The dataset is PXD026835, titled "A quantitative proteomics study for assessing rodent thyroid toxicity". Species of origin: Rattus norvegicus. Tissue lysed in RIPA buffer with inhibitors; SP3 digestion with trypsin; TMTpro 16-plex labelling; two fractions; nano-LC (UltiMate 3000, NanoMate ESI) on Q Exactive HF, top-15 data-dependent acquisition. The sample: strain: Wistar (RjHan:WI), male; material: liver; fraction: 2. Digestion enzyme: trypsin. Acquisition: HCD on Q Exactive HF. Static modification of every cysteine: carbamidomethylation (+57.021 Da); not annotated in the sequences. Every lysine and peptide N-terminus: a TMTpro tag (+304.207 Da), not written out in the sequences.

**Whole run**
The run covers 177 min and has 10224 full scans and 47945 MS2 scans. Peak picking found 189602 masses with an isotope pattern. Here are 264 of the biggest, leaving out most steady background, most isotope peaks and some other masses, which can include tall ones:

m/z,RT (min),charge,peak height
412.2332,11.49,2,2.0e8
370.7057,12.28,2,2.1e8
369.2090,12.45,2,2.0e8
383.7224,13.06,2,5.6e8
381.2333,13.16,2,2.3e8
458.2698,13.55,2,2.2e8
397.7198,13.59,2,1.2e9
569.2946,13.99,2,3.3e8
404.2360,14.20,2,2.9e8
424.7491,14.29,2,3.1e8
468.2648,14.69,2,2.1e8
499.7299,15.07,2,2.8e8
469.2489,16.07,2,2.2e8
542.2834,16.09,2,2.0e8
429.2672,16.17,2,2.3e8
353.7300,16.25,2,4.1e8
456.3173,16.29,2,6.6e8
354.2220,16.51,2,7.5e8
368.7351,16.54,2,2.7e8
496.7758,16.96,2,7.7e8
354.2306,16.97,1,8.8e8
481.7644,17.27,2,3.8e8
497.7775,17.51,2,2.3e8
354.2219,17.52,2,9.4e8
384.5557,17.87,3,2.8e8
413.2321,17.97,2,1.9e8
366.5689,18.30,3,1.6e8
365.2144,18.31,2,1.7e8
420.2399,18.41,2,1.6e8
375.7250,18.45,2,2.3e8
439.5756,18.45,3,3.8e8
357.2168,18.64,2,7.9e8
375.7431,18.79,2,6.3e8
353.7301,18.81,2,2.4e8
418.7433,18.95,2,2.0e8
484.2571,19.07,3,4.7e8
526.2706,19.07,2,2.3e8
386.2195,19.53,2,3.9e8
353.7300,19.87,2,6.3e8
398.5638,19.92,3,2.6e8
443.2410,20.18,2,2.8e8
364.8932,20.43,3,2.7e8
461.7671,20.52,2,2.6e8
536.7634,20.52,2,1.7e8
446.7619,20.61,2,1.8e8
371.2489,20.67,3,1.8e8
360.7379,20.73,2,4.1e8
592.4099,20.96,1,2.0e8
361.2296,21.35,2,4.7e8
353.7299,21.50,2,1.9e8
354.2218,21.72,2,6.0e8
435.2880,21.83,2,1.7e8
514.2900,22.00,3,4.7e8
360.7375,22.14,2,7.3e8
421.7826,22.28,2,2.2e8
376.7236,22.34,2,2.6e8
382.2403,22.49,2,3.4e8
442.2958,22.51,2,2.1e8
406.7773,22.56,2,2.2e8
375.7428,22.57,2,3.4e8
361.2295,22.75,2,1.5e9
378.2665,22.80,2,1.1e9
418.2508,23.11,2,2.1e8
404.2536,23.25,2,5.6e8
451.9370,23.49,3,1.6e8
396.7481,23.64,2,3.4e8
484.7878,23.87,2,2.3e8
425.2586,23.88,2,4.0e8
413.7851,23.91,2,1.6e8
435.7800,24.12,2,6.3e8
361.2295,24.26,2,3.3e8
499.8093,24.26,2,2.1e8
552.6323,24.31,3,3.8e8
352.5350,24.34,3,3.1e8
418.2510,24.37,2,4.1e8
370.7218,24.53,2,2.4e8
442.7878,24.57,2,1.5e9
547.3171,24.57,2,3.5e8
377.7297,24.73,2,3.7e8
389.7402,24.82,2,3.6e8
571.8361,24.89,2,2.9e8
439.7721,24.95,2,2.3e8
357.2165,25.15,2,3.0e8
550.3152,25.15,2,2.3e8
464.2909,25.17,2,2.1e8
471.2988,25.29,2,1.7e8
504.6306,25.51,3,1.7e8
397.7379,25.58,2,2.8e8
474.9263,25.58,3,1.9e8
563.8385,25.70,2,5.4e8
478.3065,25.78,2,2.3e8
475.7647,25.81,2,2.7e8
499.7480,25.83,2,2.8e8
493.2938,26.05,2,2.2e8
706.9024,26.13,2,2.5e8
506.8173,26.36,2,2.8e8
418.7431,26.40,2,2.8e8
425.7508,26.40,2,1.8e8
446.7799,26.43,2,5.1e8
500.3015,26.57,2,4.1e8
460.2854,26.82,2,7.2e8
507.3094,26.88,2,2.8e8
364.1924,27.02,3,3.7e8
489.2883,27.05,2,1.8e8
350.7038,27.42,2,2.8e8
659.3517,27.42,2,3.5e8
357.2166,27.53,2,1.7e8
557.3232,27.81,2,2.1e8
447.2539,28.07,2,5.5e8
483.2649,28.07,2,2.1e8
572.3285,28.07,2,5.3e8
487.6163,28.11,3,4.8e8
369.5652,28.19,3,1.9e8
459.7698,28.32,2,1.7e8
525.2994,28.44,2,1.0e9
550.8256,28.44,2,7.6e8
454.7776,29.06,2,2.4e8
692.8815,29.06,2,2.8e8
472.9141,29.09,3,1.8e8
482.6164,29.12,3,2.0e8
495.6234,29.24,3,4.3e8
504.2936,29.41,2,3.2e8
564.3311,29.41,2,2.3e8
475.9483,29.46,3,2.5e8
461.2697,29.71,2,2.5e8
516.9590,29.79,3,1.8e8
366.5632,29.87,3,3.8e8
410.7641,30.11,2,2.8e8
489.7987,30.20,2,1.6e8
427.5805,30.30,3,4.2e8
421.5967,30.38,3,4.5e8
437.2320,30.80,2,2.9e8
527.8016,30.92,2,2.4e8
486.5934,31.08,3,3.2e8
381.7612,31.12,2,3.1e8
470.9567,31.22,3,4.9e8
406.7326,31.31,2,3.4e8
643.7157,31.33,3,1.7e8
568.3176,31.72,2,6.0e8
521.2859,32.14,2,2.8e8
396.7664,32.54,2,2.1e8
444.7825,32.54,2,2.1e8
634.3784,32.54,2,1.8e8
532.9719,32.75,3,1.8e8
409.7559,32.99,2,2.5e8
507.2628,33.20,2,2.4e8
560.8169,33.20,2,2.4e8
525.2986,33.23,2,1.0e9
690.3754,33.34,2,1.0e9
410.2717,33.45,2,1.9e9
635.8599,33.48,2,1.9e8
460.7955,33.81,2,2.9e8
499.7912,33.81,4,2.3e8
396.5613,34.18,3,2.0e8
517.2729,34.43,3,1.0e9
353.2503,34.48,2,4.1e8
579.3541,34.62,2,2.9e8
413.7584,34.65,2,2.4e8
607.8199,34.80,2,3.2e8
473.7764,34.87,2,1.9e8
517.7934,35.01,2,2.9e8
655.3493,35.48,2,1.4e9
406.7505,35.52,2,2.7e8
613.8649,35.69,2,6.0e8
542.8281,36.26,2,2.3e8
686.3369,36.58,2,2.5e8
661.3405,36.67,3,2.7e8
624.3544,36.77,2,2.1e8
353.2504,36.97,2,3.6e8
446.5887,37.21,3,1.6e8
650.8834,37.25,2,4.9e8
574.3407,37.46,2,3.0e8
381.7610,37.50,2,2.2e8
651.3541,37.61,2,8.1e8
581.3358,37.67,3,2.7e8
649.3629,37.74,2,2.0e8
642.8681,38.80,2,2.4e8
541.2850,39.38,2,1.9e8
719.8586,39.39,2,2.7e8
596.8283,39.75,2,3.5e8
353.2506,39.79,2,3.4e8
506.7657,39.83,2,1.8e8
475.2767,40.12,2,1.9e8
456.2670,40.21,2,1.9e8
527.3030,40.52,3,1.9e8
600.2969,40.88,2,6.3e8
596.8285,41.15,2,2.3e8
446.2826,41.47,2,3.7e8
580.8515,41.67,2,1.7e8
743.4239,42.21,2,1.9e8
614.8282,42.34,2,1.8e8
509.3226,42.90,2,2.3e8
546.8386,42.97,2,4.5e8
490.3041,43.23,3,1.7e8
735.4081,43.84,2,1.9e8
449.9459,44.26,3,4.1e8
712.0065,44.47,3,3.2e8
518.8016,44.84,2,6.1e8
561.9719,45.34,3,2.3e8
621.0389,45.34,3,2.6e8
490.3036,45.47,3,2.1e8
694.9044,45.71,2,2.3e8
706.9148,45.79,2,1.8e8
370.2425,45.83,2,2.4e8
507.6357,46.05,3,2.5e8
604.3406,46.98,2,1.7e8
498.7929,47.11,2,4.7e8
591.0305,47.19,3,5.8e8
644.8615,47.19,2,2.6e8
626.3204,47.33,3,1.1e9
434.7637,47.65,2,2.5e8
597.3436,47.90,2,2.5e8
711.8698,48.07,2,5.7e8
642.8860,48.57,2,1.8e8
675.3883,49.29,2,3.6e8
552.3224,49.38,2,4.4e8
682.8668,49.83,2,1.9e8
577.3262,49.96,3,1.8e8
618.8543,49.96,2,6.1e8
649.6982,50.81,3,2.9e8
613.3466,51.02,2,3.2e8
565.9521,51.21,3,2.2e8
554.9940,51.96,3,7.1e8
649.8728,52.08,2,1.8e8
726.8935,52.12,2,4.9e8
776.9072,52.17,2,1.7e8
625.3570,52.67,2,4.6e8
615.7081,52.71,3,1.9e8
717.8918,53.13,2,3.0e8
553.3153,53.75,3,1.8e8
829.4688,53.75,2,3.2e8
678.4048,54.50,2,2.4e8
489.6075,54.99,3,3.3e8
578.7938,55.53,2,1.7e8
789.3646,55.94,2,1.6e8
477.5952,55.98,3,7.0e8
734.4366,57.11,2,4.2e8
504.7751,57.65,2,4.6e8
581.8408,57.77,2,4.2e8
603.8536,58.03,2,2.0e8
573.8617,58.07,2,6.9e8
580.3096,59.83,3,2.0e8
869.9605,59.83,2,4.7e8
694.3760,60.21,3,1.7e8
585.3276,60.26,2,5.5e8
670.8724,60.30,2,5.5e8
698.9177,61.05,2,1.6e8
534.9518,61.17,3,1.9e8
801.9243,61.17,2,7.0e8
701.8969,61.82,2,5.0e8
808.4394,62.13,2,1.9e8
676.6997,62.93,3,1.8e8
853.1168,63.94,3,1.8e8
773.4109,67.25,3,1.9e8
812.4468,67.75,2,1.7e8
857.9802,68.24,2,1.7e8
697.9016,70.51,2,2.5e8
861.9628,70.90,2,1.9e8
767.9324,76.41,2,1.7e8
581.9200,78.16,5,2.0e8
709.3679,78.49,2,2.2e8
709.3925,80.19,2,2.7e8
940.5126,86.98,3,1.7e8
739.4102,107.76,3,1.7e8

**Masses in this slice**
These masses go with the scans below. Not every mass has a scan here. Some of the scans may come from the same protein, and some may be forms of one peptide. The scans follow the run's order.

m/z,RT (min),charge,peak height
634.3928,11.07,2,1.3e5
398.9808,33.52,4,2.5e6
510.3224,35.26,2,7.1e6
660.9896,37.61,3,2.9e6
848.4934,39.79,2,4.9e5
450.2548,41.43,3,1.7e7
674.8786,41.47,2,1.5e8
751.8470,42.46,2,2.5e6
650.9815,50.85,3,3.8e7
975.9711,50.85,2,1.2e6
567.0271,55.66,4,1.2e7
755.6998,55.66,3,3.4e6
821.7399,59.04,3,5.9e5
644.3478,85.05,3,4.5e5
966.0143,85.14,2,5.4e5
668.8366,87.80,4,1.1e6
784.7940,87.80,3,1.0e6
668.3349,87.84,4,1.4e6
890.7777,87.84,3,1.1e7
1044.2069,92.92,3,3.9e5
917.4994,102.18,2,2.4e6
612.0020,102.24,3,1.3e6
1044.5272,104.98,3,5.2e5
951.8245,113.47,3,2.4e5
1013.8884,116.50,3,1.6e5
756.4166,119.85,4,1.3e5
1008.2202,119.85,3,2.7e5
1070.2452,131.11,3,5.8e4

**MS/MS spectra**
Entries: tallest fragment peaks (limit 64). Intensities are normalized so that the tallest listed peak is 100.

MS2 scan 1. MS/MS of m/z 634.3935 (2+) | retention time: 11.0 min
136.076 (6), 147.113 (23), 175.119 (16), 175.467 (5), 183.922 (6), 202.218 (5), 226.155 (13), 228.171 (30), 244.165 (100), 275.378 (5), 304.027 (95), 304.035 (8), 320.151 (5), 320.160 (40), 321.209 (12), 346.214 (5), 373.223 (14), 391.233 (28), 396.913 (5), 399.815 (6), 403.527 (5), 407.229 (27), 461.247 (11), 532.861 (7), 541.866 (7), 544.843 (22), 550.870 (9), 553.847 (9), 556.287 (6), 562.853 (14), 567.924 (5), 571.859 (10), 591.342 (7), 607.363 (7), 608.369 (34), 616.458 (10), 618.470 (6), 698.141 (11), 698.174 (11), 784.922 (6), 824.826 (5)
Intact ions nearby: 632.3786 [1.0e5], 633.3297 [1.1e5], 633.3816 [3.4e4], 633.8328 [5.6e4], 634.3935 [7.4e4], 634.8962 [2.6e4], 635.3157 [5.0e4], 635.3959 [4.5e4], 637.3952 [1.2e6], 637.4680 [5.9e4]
Fragment matches: none made
Putative peptide: no confident match

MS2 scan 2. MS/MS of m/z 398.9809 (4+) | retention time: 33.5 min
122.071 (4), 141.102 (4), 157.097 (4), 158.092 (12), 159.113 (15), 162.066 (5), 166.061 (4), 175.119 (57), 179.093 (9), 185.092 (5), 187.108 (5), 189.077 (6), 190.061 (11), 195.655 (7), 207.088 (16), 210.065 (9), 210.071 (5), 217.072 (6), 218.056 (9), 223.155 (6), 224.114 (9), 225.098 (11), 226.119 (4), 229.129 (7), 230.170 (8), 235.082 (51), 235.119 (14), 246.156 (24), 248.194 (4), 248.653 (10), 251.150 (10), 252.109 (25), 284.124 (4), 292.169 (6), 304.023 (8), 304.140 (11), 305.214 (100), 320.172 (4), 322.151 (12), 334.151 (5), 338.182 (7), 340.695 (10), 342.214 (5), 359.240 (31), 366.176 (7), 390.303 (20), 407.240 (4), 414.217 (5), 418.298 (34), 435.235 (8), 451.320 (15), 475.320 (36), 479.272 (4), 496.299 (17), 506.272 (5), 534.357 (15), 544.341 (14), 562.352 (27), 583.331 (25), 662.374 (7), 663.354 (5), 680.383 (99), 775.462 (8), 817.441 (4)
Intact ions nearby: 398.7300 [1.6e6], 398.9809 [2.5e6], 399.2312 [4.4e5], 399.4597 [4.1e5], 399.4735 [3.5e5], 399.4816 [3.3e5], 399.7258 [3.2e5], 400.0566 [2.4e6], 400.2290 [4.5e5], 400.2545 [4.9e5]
Fragment matches: 175.119 = y1, 246.156 = y2, 359.240 = y3, 496.299 = y4, 248.653 = y4^2, 583.331 = y5, 292.169 = y5^2, 680.383 = y6, 340.695 = y6^2, 817.441 = y7, 418.298 = b1, 475.320 = b2, 562.352 = b3, 775.462 = b5, 158.092 = y1-17, 229.129 = y2-17, 342.214 = y3-17, 479.272 = y4-17, 662.374 = y6-18, 663.354 = y6-17, 544.341 = b3-18, 390.303 = a1, 534.357 = a3, 157.097 = internal PS-28, 159.113 = internal SV-28, 185.092 = internal PS, 187.108 = internal SV, 207.088 = internal SH-18, 223.155 = internal HL-28, 224.114 = internal NH-28, 225.098 = internal SH, 235.119 = internal HP, 251.150 = internal HL, 252.109 = internal NH, 304.140 = internal HPS-18, 320.172 = internal SHL-18, 322.151 = internal HPS, 338.182 = internal SHL, 435.235 = internal PSHL, 506.272 = internal PSHLA, 305.214 = tag ion
Putative peptide: LGSVNHPSHLAR picked at isotope +1, confident

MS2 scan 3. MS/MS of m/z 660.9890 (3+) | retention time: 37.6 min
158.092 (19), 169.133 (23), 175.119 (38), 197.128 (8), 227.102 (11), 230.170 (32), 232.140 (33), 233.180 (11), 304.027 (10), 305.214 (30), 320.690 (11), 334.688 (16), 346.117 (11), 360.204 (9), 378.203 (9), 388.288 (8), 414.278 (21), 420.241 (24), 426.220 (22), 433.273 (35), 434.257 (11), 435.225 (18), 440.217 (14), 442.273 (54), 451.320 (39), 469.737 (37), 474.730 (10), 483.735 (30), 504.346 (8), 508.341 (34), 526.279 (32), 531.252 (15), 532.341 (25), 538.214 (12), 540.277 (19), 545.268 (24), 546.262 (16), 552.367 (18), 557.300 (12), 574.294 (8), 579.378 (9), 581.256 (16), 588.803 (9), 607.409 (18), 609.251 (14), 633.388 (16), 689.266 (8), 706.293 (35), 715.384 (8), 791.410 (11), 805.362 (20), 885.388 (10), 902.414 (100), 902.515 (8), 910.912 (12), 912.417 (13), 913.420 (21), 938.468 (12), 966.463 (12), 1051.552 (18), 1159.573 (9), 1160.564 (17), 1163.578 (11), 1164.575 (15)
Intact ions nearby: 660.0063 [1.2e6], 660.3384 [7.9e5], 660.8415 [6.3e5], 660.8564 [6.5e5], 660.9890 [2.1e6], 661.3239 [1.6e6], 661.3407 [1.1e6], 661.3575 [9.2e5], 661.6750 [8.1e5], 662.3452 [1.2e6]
Fragment matches: 175.119 = y1, 232.140 = y2, 546.262 = y5, 706.293 = y6, 805.362 = y7, 902.414 = y8, 360.204 = b3^2, 440.217 = b4^2, 966.463 = b5, 483.735 = b5^2, 540.277 = b6^2, 588.803 = b7^2, 158.092 = y1-17, 689.266 = y6-17, 885.388 = y8-17, 474.730 = b5-18^2, 1159.573 = b7-17, 938.468 = a5, 346.117 = internal CGQ, 305.214 = tag ion
Putative peptide: REECSIPVCGQEGR, confident

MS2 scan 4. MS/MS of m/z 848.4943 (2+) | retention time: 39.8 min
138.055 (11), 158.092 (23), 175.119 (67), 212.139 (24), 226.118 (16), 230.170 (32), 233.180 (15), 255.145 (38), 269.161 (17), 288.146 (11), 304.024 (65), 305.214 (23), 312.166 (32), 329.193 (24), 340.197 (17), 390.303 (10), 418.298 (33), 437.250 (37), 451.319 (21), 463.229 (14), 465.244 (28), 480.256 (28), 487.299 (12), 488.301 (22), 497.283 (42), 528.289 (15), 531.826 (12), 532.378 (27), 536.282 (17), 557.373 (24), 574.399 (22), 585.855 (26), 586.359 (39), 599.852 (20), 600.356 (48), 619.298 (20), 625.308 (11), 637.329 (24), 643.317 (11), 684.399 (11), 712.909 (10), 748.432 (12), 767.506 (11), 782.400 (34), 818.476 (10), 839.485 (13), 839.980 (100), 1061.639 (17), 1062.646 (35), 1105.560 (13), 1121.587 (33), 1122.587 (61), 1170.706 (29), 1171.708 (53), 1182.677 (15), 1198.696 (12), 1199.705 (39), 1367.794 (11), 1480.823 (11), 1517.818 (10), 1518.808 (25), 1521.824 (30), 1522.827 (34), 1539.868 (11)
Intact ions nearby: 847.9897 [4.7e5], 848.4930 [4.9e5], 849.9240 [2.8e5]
Fragment matches: 175.119 = y1, 329.193 = y3, 497.283 = y5, 1121.587 = y10, 418.298 = b1, 574.399 = b2, 1061.639 = b6, 1198.696 = b7, 599.852 = b7^2, 158.092 = y1-17, 255.145 = y2-17, 312.166 = y3-17, 480.256 = y5-17, 557.373 = b2-17, 767.506 = b4-17, 390.303 = a1, 1170.706 = a7, 839.485 = prec-17^2, 226.118 = internal PAG, 625.308 = internal PLYNH, 305.214 = tag ion, 600.356 = b7^2 iso1, 839.980 = prec-17^2 iso1, 1062.646 = b6 iso1, 1122.587 = y10 iso1, 1171.708 = a7 iso1, 1199.705 = b7 iso1
Putative peptide: LRPLYNHPAGPR picked at isotope +1, confident

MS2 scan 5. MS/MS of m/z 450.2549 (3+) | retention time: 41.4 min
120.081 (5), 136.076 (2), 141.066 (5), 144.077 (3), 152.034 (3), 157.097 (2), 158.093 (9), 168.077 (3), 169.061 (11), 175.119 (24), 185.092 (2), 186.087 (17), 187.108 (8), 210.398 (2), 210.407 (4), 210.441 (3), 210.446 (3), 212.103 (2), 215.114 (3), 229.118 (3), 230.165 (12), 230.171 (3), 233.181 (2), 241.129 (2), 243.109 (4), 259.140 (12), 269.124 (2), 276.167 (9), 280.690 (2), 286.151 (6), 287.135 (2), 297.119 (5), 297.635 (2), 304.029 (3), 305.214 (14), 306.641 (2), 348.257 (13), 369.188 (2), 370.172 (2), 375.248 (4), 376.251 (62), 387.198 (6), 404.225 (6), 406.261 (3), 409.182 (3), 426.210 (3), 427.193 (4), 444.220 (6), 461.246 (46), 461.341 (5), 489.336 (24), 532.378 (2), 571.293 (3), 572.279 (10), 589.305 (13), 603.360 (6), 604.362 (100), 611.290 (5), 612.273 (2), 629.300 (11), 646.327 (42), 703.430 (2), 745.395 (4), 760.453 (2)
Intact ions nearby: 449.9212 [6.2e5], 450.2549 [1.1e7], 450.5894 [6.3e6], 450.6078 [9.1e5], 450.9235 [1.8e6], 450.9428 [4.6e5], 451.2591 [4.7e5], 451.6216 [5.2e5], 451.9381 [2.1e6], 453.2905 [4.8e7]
Fragment matches: 175.119 = y1, 276.167 = y2, 404.225 = y3, 461.246 = y4, 589.305 = y5, 646.327 = y6, 745.395 = y7, 376.251 = b1, 489.336 = b2, 604.362 = b3, 703.430 = b4, 760.453 = b5, 158.093 = y1-17, 259.140 = y2-17, 387.198 = y3-17, 444.220 = y4-17, 571.293 = y5-18, 572.279 = y5-17, 286.151 = y5-18^2, 629.300 = y6-17, 348.257 = a1, 461.341 = a2, 157.097 = internal VG, 186.087 = internal GQ, 229.118 = internal ID, 243.109 = internal GQG, 269.124 = internal GQT-18, 287.135 = internal GQT, 305.214 = tag ion
Putative peptide: AIDVGQGQTR, confident

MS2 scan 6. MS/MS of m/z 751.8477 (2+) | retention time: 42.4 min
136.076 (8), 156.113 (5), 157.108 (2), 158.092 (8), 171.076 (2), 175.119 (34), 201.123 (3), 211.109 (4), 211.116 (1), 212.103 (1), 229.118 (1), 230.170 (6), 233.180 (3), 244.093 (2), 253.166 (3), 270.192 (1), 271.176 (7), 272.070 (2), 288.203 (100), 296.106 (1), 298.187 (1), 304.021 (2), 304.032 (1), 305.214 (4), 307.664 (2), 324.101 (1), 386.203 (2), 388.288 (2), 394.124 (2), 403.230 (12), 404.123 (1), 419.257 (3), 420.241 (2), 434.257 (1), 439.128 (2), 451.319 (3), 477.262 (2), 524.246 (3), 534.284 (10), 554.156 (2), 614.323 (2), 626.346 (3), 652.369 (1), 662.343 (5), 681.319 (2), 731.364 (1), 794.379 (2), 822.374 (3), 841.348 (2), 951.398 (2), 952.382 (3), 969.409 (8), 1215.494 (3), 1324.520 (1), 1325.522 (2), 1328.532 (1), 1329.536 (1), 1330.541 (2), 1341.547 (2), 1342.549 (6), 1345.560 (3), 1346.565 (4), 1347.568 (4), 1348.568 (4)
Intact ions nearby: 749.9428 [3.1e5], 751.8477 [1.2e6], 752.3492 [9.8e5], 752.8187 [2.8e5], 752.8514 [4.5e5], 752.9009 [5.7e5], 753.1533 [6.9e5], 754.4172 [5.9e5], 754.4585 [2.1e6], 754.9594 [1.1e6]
Fragment matches: 175.119 = y1, 288.203 = y2, 403.230 = y3, 681.319 = y5, 841.348 = y6, 969.409 = y7, 419.257 = b1, 534.284 = b2, 662.343 = b3, 822.374 = b4, 1215.494 = b7, 157.108 = y1-18, 158.092 = y1-17, 270.192 = y2-18, 271.176 = y2-17, 386.203 = y3-17, 951.398 = y7-18, 952.382 = y7-17, 794.379 = a4, 201.123 = internal DI-28, 229.118 = internal DI, 244.093 = internal DQ, 296.106 = internal CY-28, 324.101 = internal CY, 394.124 = internal YDD, 404.123 = internal DQC, 439.128 = internal CYD, 554.156 = internal CYDD, 136.076 = imm(Y), 305.214 = tag ion
Putative peptide: NDQCYDDIR, confident

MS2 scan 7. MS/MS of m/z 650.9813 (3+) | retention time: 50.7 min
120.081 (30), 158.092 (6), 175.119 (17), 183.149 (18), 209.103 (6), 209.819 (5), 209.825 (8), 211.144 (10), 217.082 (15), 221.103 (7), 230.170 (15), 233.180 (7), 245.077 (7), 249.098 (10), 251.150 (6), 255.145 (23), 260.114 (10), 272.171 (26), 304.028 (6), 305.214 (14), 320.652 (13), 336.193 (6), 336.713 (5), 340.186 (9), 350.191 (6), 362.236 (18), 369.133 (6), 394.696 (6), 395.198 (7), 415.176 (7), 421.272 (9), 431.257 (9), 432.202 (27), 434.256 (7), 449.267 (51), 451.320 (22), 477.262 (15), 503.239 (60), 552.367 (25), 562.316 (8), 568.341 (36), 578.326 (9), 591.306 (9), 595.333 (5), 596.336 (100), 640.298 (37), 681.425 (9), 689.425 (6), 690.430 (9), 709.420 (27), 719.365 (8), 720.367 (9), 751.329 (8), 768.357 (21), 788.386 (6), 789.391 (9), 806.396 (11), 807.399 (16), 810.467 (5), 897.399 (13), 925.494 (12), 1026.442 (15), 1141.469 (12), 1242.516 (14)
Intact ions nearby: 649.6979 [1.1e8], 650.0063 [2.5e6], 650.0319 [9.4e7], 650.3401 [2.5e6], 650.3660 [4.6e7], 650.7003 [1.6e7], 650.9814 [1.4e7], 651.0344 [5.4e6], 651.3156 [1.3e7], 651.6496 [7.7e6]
Fragment matches: 175.119 = y1, 272.171 = y2, 432.202 = y3, 503.239 = y4, 640.298 = y5, 320.652 = y5^2, 768.357 = y6, 897.399 = y7, 1026.442 = y8, 1141.469 = y9, 1242.516 = y10, 362.236 = b1, 449.267 = b2, 596.336 = b3, 709.420 = b4, 810.467 = b5, 925.494 = b6, 158.092 = y1-17, 255.145 = y2-17, 415.176 = y3-17, 751.329 = y6-17, 431.257 = b2-18, 578.326 = b3-18, 421.272 = a2, 568.341 = a3, 681.425 = a4, 209.103 = internal HA, 217.082 = internal TD, 245.077 = internal DE, 369.133 = internal HAC, 120.081 = imm(F), 305.214 = tag ion
Putative peptide: GSFITDEEQHACPR, confident

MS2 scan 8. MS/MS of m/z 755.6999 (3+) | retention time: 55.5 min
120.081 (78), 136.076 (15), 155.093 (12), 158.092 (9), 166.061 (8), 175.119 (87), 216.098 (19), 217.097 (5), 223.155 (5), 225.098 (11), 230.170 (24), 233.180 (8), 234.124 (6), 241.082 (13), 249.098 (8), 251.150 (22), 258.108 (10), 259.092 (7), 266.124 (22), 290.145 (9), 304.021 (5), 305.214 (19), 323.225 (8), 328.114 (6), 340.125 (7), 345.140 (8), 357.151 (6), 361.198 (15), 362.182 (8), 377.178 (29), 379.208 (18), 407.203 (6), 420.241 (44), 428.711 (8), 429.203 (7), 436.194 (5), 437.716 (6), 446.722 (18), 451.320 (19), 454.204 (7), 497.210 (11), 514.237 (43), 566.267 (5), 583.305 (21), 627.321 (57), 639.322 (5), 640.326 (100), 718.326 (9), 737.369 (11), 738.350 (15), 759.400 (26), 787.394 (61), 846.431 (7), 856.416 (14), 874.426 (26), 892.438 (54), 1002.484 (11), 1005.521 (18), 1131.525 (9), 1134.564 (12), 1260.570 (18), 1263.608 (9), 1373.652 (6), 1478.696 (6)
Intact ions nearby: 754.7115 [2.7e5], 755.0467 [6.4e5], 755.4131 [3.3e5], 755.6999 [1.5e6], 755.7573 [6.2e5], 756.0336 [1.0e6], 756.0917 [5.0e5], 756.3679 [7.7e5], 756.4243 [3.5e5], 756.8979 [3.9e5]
Fragment matches: 175.119 = y1, 290.145 = y2, 377.178 = y3, 514.237 = y4, 627.321 = y5, 892.438 = y7, 446.722 = y7^2, 1005.521 = y8, 1134.564 = y9, 1263.608 = y10, 1478.696 = y12, 420.241 = b1, 583.305 = b2, 640.326 = b3, 787.394 = b4, 874.426 = b5, 1002.484 = b6, 1131.525 = b7, 1260.570 = b8, 1373.652 = b9, 158.092 = y1-17, 497.210 = y4-17, 737.369 = y6-18, 738.350 = y6-17, 437.716 = y7-18^2, 856.416 = b5-18, 759.400 = a4, 846.431 = a5, 216.098 = internal SQ, 223.155 = internal IH-28, 225.098 = internal HS, 241.082 = internal EE-18, 251.150 = internal IH, 258.108 = internal QE, 259.092 = internal EE, 266.124 = internal HQ, 340.125 = internal HSD, 345.140 = internal SQE, 379.208 = internal IHQ, 120.081 = imm(F), 136.076 = imm(Y), 305.214 = tag ion
Putative peptide: DYGFSQEEIHQLHSDR, confident

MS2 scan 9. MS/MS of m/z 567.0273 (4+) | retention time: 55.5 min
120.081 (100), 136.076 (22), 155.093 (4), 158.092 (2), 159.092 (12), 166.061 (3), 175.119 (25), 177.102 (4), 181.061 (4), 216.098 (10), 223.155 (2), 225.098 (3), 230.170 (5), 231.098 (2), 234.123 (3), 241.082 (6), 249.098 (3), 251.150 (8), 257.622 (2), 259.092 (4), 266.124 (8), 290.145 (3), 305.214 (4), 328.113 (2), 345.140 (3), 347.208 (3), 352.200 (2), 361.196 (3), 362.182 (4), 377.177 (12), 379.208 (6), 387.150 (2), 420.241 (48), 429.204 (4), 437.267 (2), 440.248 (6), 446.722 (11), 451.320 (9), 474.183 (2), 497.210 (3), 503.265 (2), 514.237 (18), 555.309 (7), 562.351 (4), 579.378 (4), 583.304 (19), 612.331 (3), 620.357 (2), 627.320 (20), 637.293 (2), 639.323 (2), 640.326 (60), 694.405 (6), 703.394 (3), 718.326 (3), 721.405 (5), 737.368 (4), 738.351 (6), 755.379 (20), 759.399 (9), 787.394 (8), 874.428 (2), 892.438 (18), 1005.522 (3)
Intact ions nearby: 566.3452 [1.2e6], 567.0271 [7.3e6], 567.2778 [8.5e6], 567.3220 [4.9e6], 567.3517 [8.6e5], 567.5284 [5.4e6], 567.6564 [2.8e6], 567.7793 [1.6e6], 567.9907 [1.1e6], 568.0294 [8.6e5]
The same neutral mass as scan 8, in a different charge state and at about the same time. The peaks in common include that scan's y1, y2, y3, y4, y5, y7, y7^2 and y8.
Fragment matches: 175.119 = y1, 290.145 = y2, 377.177 = y3, 514.237 = y4, 257.622 = y4^2, 627.320 = y5, 755.379 = y6, 892.438 = y7, 446.722 = y7^2, 1005.522 = y8, 503.265 = y8^2, 420.241 = b1, 583.304 = b2, 640.326 = b3, 787.394 = b4, 874.428 = b5, 158.092 = y1-17, 497.210 = y4-17, 737.368 = y6-18, 738.351 = y6-17, 555.309 = a2, 612.331 = a3, 759.399 = a4, 216.098 = internal SQ, 223.155 = internal IH-28, 225.098 = internal HS, 231.098 = internal EE-28, 241.082 = internal EE-18, 251.150 = internal IH, 259.092 = internal EE, 266.124 = internal HQ, 345.140 = internal SQE, 379.208 = internal IHQ, 387.150 = internal QEE, 474.183 = internal SQEE, 120.081 = imm(F), 136.076 = imm(Y), 305.214 = tag ion
Putative peptide: DYGFSQEEIHQLHSDR, confident

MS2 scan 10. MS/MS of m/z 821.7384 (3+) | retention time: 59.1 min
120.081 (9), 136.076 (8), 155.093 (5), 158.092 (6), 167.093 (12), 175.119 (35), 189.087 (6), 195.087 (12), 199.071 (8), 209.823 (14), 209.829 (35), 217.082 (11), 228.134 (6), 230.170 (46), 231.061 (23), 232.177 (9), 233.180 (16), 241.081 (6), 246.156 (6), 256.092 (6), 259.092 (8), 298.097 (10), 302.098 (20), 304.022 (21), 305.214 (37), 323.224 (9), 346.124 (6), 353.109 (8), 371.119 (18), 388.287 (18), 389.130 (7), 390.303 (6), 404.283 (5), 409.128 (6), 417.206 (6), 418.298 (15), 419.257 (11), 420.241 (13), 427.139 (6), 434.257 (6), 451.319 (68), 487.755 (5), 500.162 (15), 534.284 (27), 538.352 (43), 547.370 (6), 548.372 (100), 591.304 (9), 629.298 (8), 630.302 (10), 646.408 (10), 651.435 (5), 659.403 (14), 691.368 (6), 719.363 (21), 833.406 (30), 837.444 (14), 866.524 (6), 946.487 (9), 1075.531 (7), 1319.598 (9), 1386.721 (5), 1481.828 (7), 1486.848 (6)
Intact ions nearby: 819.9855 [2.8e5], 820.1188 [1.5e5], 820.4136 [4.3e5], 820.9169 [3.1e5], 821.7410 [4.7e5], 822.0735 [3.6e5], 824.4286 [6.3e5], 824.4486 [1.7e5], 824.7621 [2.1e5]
Fragment matches: 451.319 = y1, 548.372 = y2, 837.444 = y4, 487.755 = y5^2, 419.257 = b1, 534.284 = b2, 591.304 = b3, 719.363 = b4, 833.406 = b5, 946.487 = b6, 1075.531 = b7, 1319.598 = b9, 659.403 = y3-18, 691.368 = a4, 409.128 = internal HCE-18, 427.139 = internal HCE, 305.214 = tag ion
Putative peptide: NN(deam)GQNLEEDLGHCEPK, possible; N(deam)NGQNLEEDLGHCEPK, unlikely

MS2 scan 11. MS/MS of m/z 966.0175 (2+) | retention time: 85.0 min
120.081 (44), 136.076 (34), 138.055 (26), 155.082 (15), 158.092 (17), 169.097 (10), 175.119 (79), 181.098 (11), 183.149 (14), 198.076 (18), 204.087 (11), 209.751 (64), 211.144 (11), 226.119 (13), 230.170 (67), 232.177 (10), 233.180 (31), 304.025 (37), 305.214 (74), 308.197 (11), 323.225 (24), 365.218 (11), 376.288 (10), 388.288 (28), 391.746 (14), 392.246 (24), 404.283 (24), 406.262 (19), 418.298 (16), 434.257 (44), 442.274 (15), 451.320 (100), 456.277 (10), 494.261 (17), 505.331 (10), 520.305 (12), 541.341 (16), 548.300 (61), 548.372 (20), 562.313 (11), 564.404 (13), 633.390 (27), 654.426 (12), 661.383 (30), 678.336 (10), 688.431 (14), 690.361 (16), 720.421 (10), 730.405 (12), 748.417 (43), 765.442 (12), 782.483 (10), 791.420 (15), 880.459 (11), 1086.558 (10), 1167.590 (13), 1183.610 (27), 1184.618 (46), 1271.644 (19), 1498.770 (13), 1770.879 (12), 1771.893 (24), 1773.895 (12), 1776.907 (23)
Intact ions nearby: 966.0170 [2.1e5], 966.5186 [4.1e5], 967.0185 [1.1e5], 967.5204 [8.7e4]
Fragment matches: 175.119 = y1, 690.361 = y5, 1086.558 = y9, 1183.610 = y10, 434.257 = b1, 548.300 = b2, 661.383 = b3, 748.417 = b4, 158.092 = y1-17, 730.405 = b4-18, 406.262 = a1, 520.305 = a2, 633.390 = a3, 720.421 = a4, 308.197 = internal PPL, 365.218 = internal PPLG, 494.261 = internal PPLGE, 305.214 = tag ion
Putative peptide: ENLSPPLGECLLER, confident

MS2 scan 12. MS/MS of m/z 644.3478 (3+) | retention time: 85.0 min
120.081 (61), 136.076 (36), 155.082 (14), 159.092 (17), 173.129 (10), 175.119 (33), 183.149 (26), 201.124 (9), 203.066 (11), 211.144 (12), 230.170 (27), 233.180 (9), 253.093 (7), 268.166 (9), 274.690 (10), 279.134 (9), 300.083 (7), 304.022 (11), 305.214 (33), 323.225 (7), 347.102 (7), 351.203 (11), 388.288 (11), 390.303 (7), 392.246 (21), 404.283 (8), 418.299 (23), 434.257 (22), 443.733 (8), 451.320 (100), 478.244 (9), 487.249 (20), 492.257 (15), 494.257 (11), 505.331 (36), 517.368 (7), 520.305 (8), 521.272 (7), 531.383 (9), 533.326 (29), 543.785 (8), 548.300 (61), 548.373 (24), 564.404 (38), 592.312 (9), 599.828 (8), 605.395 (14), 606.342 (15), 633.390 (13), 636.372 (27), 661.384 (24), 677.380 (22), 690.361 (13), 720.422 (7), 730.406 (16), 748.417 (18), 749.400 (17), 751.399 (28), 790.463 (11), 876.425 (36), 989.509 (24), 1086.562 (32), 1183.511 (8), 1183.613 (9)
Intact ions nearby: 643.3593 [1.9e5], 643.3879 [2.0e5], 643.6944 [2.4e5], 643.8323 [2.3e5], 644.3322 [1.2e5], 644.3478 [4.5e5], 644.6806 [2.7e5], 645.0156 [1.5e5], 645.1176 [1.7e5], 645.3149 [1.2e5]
The same neutral mass as scan 11, in a different charge state and at about the same time. Shared peaks include scan 11's b1, b2, b3, b4, y1, y5, y9 and y10.
Fragment matches: 175.119 = y1, 690.361 = y5, 876.425 = y7, 989.509 = y8, 1086.562 = y9, 543.785 = y9^2, 1183.613 = y10, 592.312 = y10^2, 434.257 = b1, 548.300 = b2, 661.384 = b3, 748.417 = b4, 730.406 = b4-18, 520.305 = a2, 633.390 = a3, 720.422 = a4, 268.166 = internal PLG, 347.102 = internal GEC, 494.257 = internal PPLGE, 305.214 = tag ion
Putative peptide: ENLSPPLGECLLER, confident

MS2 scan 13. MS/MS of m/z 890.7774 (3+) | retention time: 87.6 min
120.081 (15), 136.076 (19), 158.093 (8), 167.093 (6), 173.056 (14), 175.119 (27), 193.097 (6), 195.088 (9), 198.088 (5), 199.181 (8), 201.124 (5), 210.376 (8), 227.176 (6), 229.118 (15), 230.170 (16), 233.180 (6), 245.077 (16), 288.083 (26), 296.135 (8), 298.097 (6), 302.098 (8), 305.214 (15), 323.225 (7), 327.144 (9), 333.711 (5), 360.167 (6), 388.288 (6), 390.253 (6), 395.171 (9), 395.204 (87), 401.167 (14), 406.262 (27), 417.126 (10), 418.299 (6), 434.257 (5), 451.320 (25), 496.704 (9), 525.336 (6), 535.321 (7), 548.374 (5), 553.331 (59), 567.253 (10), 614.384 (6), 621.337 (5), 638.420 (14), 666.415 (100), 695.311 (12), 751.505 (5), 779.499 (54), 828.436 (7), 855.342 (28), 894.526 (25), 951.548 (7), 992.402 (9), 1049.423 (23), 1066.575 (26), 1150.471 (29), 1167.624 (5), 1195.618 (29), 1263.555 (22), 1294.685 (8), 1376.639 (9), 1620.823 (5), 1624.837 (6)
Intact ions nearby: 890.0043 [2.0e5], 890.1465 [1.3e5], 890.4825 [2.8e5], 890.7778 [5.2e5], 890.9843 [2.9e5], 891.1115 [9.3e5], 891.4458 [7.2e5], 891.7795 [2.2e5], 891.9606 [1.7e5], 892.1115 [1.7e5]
Fragment matches: 175.119 = y1, 395.204 = y3, 567.253 = y5, 695.311 = y6, 855.342 = y7, 992.402 = y8, 496.704 = y8^2, 1049.423 = y9, 1150.471 = y10, 1263.555 = y11, 1376.639 = y12, 406.262 = b1, 553.331 = b2, 666.415 = b3, 779.499 = b4, 894.526 = b5, 951.548 = b6, 1066.575 = b7, 1195.618 = b8, 1294.685 = b9, 158.093 = y1-17, 535.321 = b2-18, 525.336 = a2, 638.420 = a3, 751.505 = a4, 1167.624 = a8, 167.093 = internal GH-28, 173.056 = internal DG, 195.088 = internal GH, 199.181 = internal LL-28, 201.124 = internal LD-28, 227.176 = internal LL, 229.118 = internal LD, 245.077 = internal DE, 288.083 = internal DGD, 296.135 = internal TGH, 298.097 = internal HC, 302.098 = internal GDE, 401.167 = internal LDGD, 417.126 = internal DGDE, 120.081 = imm(F), 136.076 = imm(Y), 305.214 = tag ion
Putative peptide: TFLLDGDEVIITGHCQGDGYR, confident

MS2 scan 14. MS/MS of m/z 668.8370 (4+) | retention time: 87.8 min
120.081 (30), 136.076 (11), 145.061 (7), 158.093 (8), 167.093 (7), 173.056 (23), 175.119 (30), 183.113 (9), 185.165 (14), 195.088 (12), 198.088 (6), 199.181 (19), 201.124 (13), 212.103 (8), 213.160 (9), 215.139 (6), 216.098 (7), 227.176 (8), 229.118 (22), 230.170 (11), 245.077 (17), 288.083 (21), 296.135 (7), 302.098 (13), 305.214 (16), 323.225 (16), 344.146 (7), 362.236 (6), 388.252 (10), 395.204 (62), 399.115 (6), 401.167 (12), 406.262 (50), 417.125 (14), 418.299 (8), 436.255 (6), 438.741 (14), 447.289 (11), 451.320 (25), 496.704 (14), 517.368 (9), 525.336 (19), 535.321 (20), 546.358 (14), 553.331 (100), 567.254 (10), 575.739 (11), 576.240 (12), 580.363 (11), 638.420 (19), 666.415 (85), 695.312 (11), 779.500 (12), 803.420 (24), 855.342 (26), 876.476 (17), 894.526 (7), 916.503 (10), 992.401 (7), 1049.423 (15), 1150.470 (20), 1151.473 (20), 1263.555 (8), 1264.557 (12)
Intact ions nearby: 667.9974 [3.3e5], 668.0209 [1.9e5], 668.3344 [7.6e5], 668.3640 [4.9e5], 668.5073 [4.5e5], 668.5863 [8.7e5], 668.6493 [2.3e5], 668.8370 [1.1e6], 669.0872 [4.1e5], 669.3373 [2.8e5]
Fragment matches: 175.119 = y1, 395.204 = y3, 567.254 = y5, 695.312 = y6, 855.342 = y7, 992.401 = y8, 496.704 = y8^2, 1049.423 = y9, 1150.470 = y10, 575.739 = y10^2, 1263.555 = y11, 406.262 = b1, 553.331 = b2, 666.415 = b3, 779.500 = b4, 894.526 = b5, 158.093 = y1-17, 535.321 = b2-18, 525.336 = a2, 638.420 = a3, 145.061 = internal DG-28, 167.093 = internal GH-28, 173.056 = internal DG, 185.165 = internal VI-28, 195.088 = internal GH, 199.181 = internal LL-28, 201.124 = internal LD-28, 213.160 = internal VI, 215.139 = internal IT, 227.176 = internal LL, 229.118 = internal LD, 245.077 = internal DE, 288.083 = internal DGD, 296.135 = internal TGH, 302.098 = internal GDE, 344.146 = internal DEV, 401.167 = internal LDGD, 417.125 = internal DGDE, 120.081 = imm(F), 136.076 = imm(Y), 305.214 = tag ion, 576.240 = y10^2 iso1, 1151.473 = y10 iso1, 1264.557 = y11 iso1
Putative peptide: TFLLDGDEVIITGHCQGDGYR picked at isotope +2, confident

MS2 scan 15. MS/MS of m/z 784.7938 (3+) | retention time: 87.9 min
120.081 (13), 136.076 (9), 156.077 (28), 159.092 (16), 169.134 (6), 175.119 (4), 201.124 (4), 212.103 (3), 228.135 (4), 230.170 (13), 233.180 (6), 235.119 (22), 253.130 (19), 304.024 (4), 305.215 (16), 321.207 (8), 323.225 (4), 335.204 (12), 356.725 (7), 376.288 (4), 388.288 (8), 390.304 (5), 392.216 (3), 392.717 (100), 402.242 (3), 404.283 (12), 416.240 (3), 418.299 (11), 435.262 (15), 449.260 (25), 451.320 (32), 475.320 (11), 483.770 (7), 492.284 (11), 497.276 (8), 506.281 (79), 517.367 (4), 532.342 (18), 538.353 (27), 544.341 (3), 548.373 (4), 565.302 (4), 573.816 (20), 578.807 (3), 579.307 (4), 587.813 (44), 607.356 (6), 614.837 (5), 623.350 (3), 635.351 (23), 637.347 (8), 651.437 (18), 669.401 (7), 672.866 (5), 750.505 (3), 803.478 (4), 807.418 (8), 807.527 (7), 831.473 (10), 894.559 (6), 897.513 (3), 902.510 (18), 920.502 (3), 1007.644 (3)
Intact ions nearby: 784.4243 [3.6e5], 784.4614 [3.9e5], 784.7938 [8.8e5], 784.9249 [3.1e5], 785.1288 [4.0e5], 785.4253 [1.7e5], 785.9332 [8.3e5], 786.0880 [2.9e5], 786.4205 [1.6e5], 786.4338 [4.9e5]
Fragment matches: 451.320 = y1, 538.353 = y2, 651.437 = y3, 750.505 = y4, 807.527 = y5, 894.559 = y6, 1007.644 = y7, 404.283 = b1, 475.320 = b2, 532.342 = b3, 669.401 = b4, 335.204 = b4^2, 392.717 = b5^2, 897.513 = b6, 449.260 = b6^2, 506.281 = b7^2, 587.813 = b8^2, 637.347 = b9^2, 672.866 = b10^2, 497.276 = b7-18^2, 578.807 = b8-18^2, 376.288 = a1, 201.124 = internal LS, 228.135 = internal IN, 136.076 = imm(Y), 305.215 = tag ion, 579.307 = b8-18^2 iso1
Putative peptide: VAGHDINYVALSGVLSK picked at isotope +1, confident

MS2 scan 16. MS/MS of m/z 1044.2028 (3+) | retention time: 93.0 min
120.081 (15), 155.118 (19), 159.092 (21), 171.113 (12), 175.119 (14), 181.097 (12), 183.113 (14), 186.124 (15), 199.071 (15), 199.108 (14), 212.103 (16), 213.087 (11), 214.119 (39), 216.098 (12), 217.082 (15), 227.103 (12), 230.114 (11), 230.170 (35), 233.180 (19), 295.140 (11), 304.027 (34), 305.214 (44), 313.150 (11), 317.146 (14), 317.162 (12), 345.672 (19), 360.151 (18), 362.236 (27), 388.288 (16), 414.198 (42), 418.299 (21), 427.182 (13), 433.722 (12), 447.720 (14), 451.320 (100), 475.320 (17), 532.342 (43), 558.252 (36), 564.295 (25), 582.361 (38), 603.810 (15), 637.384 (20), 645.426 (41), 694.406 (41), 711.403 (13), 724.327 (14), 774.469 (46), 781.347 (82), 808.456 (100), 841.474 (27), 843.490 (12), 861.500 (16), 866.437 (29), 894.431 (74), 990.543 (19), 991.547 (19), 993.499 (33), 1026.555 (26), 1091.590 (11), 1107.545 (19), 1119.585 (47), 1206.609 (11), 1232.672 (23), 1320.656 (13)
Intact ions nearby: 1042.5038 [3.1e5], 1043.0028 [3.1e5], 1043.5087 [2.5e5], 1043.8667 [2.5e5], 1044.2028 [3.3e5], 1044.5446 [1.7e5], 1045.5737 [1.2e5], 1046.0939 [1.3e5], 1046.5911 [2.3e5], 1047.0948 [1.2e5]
Fragment matches: 451.320 = y1, 582.361 = y2, 711.403 = y3, 808.456 = y4, 362.236 = b1, 475.320 = b2, 532.342 = b3, 645.426 = b4, 774.469 = b5, 861.500 = b6, 990.543 = b7, 1119.585 = b8, 1232.672 = b9, 843.490 = b6-18, 1091.590 = a8, 295.140 = internal PSQ-18, 313.150 = internal PSQ, 159.092 = imm(W), 305.214 = tag ion, 991.547 = b7 iso1
Putative peptide: GLGLESEELPSQM(ox)SIEDWPEMK picked at isotope +1, likely; GLGLESEELPSQMSIEDW(ox)PEMK picked at isotope +1, unlikely

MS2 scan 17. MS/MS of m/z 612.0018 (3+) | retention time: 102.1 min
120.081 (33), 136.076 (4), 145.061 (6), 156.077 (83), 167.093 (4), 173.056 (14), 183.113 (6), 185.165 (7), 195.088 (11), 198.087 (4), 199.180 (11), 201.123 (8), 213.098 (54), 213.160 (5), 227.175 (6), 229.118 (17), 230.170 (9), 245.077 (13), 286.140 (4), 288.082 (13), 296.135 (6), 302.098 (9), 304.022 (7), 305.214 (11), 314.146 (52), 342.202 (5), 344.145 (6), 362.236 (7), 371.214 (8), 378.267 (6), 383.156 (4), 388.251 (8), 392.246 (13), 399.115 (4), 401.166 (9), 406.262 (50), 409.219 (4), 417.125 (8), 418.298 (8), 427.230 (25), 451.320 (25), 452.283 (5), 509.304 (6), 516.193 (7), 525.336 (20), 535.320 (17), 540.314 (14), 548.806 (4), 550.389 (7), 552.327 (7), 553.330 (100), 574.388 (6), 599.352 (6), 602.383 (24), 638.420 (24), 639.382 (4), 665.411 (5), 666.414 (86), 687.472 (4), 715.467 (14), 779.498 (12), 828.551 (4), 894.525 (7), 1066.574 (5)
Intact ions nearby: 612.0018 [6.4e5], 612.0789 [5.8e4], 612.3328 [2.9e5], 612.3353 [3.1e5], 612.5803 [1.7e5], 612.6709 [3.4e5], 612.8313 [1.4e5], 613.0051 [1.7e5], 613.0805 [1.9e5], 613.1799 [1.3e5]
Relative to scan 13, this peptide measures about 836.33 Da lighter. Shared peaks include scan 13's b1, b2, b3, b4, b5 and b7. Shifted by that mass: scan 13's y8 to 156.077 (y1 here), y9 to 213.098 (y2 here), y10 to 314.146 (y3 here), y11 to 427.230 (y4 here), y12 to 540.314 (y5 here).
Fragment matches: 156.077 = y1, 213.098 = y2, 314.146 = y3, 427.230 = y4, 540.314 = y5, 639.382 = y6, 406.262 = b1, 553.330 = b2, 666.414 = b3, 779.498 = b4, 894.525 = b5, 1066.574 = b7, 195.088 = y2-18, 296.135 = y3-18, 409.219 = y4-18, 535.320 = b2-18, 378.267 = a1, 525.336 = a2, 638.420 = a3, 145.061 = internal DG-28, 173.056 = internal DG, 185.165 = internal VI-28, 199.180 = internal LL-28, 201.123 = internal LD-28, 213.160 = internal VI, 227.175 = internal LL, 229.118 = internal LD, 245.077 = internal DE, 286.140 = internal LDG, 288.082 = internal DGD, 302.098 = internal GDE, 342.202 = internal LLD, 344.145 = internal DEV, 401.166 = internal LDGD, 417.125 = internal DGDE, 120.081 = imm(F), 305.214 = tag ion
Putative peptide: TFLLDGDEVIITGH, confident

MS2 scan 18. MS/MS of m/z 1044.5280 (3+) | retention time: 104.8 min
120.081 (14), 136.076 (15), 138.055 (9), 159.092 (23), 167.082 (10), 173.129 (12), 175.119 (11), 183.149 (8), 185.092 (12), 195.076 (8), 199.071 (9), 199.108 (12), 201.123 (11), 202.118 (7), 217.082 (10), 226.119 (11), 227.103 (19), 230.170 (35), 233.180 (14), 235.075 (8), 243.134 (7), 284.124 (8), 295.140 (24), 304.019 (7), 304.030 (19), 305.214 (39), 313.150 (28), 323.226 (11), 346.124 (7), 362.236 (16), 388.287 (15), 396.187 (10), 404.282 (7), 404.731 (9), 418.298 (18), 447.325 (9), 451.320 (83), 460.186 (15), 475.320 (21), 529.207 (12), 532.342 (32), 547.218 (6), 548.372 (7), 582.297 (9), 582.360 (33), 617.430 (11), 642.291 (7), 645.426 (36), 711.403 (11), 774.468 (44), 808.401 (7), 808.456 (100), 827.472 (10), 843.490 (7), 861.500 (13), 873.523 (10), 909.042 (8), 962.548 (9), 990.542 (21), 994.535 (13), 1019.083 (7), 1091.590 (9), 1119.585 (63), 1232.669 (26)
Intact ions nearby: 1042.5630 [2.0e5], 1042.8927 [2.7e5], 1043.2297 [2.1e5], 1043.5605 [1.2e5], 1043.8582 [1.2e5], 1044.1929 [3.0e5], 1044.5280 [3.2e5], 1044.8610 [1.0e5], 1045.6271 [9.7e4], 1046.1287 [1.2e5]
Fragment matches: 451.320 = y1, 582.360 = y2, 711.403 = y3, 808.456 = y4, 404.731 = y4^2, 994.535 = y5, 362.236 = b1, 475.320 = b2, 532.342 = b3, 645.426 = b4, 774.468 = b5, 861.500 = b6, 990.542 = b7, 1119.585 = b8, 1232.669 = b9, 843.490 = b6-18, 447.325 = a2, 617.430 = a4, 962.548 = a7, 1091.590 = a8, 167.082 = internal PS-18, 173.129 = internal SI-28, 185.092 = internal PS, 199.071 = internal ES-18, 199.108 = internal PE-28, 201.123 = internal SI, 217.082 = internal ES, 227.103 = internal PE, 235.075 = internal M(ox)S, 243.134 = internal LE, 295.140 = internal PSQ-18, 313.150 = internal PSQ, 346.124 = internal ESE, 460.186 = internal PSQM(ox), 547.218 = internal PSQM(ox)S, 159.092 = imm(W), 305.214 = tag ion
Putative peptide: GLGLESEELPSQM(ox)SIEDWPEMK picked at isotope +2, confident

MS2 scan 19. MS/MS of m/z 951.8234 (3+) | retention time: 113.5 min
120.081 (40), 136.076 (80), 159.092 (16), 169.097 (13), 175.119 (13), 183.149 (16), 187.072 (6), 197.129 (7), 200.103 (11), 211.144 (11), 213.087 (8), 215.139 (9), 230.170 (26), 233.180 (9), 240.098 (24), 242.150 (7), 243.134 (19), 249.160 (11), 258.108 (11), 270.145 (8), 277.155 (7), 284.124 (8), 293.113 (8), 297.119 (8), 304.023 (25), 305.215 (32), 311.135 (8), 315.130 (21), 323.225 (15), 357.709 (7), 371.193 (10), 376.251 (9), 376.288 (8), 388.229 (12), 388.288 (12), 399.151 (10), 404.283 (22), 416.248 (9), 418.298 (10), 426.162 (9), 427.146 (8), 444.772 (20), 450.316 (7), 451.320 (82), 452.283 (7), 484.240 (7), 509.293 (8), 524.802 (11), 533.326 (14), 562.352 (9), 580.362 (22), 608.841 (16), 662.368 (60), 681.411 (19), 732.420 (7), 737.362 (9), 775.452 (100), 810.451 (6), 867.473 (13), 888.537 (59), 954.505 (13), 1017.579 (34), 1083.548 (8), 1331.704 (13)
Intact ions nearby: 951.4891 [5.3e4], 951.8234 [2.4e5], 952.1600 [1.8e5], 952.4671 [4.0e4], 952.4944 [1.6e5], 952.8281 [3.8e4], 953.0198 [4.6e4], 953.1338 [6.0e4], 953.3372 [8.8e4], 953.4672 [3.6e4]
Fragment matches: 451.320 = y1, 580.362 = y2, 681.411 = y3, 810.451 = y4, 867.473 = y5, 954.505 = y6, 1083.548 = y7, 404.283 = b1, 533.326 = b2, 662.368 = b3, 775.452 = b4, 888.537 = b5, 1017.579 = b6, 1331.704 = b9, 562.352 = y2-18, 376.288 = a1, 187.072 = internal AD, 200.103 = internal QA, 215.139 = internal EI-28, 240.098 = internal EQ-18, 243.134 = internal EI, 249.160 = internal YL-28, 258.108 = internal EQ, 277.155 = internal YL, 293.113 = internal YE, 315.130 = internal QAD, 371.193 = internal LEQ, 136.076 = imm(Y), 305.215 = tag ion
Putative peptide: VEEILEQADYLYESGETEK, confident

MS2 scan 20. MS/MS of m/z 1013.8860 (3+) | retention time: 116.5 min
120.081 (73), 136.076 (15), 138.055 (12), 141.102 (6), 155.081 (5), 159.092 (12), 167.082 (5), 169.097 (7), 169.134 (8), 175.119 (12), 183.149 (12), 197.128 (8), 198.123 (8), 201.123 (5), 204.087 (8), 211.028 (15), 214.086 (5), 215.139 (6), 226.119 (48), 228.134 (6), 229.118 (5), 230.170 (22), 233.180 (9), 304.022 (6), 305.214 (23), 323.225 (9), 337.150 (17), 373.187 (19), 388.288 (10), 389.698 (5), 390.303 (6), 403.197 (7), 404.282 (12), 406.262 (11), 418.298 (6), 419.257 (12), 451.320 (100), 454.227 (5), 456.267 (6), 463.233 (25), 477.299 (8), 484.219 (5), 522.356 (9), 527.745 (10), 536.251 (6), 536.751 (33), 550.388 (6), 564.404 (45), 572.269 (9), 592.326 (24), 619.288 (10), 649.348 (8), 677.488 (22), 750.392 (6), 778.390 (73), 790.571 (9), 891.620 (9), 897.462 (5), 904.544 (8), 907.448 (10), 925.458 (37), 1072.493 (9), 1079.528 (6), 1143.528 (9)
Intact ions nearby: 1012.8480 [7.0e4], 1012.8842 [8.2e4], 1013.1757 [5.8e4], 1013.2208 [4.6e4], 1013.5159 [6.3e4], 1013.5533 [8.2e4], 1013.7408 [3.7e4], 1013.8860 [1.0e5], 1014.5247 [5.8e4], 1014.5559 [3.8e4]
Fragment matches: 451.320 = y1, 564.404 = y2, 677.488 = y3, 790.571 = y4, 891.620 = y5, 406.262 = b1, 477.299 = b2, 592.326 = b3, 649.348 = b4, 778.390 = b5, 925.458 = b6, 1072.493 = b7, 1143.528 = b8, 907.448 = b6-18, 1079.528 = b8-64, 750.392 = a5, 897.462 = a6, 197.128 = internal TL-18, 198.123 = internal PQ-28, 215.139 = internal TL, 226.119 = internal PQ, 228.134 = internal AVG, 373.187 = internal PQF, 536.251 = internal PQFY, 120.081 = imm(F), 136.076 = imm(Y), 305.214 = tag ion
Putative peptide: TADGEFM(ox)AVGAIEPQFYTLLLK picked at isotope +1, confident

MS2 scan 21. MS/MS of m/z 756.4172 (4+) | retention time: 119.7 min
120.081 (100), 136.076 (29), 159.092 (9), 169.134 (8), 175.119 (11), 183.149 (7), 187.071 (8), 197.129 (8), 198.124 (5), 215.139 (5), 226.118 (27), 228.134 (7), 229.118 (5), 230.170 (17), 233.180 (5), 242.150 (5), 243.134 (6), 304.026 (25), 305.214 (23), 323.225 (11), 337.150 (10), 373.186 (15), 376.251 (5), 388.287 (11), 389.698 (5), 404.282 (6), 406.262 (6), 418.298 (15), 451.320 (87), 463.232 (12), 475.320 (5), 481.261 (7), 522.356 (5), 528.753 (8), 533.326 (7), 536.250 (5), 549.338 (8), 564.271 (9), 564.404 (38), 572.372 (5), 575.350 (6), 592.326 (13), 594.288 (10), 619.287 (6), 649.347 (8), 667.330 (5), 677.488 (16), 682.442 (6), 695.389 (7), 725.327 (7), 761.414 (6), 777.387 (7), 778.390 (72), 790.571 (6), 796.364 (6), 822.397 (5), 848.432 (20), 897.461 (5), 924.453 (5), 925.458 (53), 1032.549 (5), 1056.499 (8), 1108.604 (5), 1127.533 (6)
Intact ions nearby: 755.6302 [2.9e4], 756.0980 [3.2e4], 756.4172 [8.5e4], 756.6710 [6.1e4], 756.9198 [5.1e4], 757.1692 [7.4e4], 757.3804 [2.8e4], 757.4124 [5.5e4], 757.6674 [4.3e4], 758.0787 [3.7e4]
Fragment matches: 451.320 = y1, 564.404 = y2, 677.488 = y3, 790.571 = y4, 406.262 = b1, 592.326 = b3, 649.347 = b4, 778.390 = b5, 925.458 = b6, 1056.499 = b7, 1127.533 = b8, 897.461 = a6, 187.071 = internal AD, 197.129 = internal TL-18, 198.124 = internal PQ-28, 215.139 = internal TL, 226.118 = internal PQ, 228.134 = internal AVG, 242.150 = internal GAI, 243.134 = internal IE, 373.186 = internal PQF, 536.250 = internal PQFY, 120.081 = imm(F), 136.076 = imm(Y), 305.214 = tag ion
Putative peptide: TADGEFMAVGAIEPQFYTLLLK, confident

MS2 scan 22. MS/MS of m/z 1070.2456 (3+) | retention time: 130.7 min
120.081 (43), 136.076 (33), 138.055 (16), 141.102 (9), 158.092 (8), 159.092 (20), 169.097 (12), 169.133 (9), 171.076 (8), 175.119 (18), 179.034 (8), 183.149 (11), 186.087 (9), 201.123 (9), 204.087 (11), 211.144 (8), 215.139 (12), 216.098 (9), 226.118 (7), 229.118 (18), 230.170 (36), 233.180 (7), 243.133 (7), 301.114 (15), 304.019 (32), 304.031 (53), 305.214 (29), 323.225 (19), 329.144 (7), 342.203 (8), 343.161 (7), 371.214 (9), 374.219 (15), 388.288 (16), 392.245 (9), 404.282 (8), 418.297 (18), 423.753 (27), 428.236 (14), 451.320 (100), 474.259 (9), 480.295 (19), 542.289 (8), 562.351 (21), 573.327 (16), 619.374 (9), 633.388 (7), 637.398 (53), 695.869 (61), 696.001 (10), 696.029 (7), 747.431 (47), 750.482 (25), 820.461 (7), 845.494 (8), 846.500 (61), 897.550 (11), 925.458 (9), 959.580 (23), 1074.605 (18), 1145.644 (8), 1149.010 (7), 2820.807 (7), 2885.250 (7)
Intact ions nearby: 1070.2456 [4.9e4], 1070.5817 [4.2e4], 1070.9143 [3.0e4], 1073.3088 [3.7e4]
Fragment matches: 451.320 = y1, 637.398 = y2, 750.482 = y3, 897.550 = y4, 392.245 = b1, 562.351 = b3, 619.374 = b4, 747.431 = b5, 846.500 = b6, 959.580 = b7, 1074.605 = b8, 1145.644 = b9, 158.092 = internal GQ-28, 186.087 = internal GQ, 201.123 = internal LS, 229.118 = internal ID, 301.114 = internal DAN, 120.081 = imm(F), 136.076 = imm(Y), 159.092 = imm(W), 305.214 = tag ion
Putative peptide: SGLGQVIDANMVEGTAYLSTFLWK, confident

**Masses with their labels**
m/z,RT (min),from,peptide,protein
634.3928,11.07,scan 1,not assigned,-
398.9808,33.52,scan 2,LGSVNHPSHLAR picked at isotope +1,Amacr
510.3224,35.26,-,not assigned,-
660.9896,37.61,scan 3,REECSIPVCGQEGR,F2
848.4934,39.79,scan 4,LRPLYNHPAGPR picked at isotope +1,Mpc2
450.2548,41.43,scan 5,AIDVGQGQTR,Fah
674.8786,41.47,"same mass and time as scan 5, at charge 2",AIDVGQGQTR,Fah
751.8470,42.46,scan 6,NDQCYDDIR,Coro1c
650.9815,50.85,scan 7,GSFITDEEQHACPR,Amacr
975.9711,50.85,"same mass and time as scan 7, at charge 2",GSFITDEEQHACPR,Amacr
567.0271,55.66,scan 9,DYGFSQEEIHQLHSDR,Amacr
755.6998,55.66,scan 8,DYGFSQEEIHQLHSDR,Amacr
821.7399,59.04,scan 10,NN(deam)GQNLEEDLGHCEPK (site uncertain),Grpel1
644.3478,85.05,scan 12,ENLSPPLGECLLER,F2
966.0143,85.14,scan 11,ENLSPPLGECLLER,F2
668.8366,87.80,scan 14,TFLLDGDEVIITGHCQGDGYR picked at isotope +2,Fah
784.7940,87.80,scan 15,VAGHDINYVALSGVLSK picked at isotope +1,Amacr
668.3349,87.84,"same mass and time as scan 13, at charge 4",TFLLDGDEVIITGHCQGDGYR,Fah
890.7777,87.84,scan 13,TFLLDGDEVIITGHCQGDGYR,Fah
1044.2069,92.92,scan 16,GLGLESEELPSQM(ox)SIEDWPEMK picked at isotope +1 (site uncertain),Amacr
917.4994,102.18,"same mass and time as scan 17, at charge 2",TFLLDGDEVIITGH,Fah
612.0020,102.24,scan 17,TFLLDGDEVIITGH,Fah
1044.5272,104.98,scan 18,GLGLESEELPSQM(ox)SIEDWPEMK picked at isotope +2,Amacr
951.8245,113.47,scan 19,VEEILEQADYLYESGETEK,Rmdn1
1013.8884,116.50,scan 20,TADGEFM(ox)AVGAIEPQFYTLLLK picked at isotope +1,Amacr
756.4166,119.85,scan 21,TADGEFMAVGAIEPQFYTLLLK,Amacr
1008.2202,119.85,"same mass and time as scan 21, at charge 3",TADGEFMAVGAIEPQFYTLLLK,Amacr
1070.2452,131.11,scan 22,SGLGQVIDANMVEGTAYLSTFLWK,Amacr

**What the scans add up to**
- Scans 2, 7, 8, 9, 15, 16, 18, 20, 21 and 22: 7 peptides of Alpha-methylacyl-CoA racemase (Amacr, P70473). These scans cover residues 37-48, 119-135, 174-197, 225-268, 313-326 and 356-371 of its 382 residues.
- Scans 3, 11 and 12: 2 peptides of Prothrombin (F2, P18292). These scans cover residues 179-192 and 206-219 of its 617 residues.
- Scans 5, 13, 14 and 17: 3 peptides of Fumarylacetoacetase (Fah, P25093). These scans cover residues 372-402 of its 419 residues.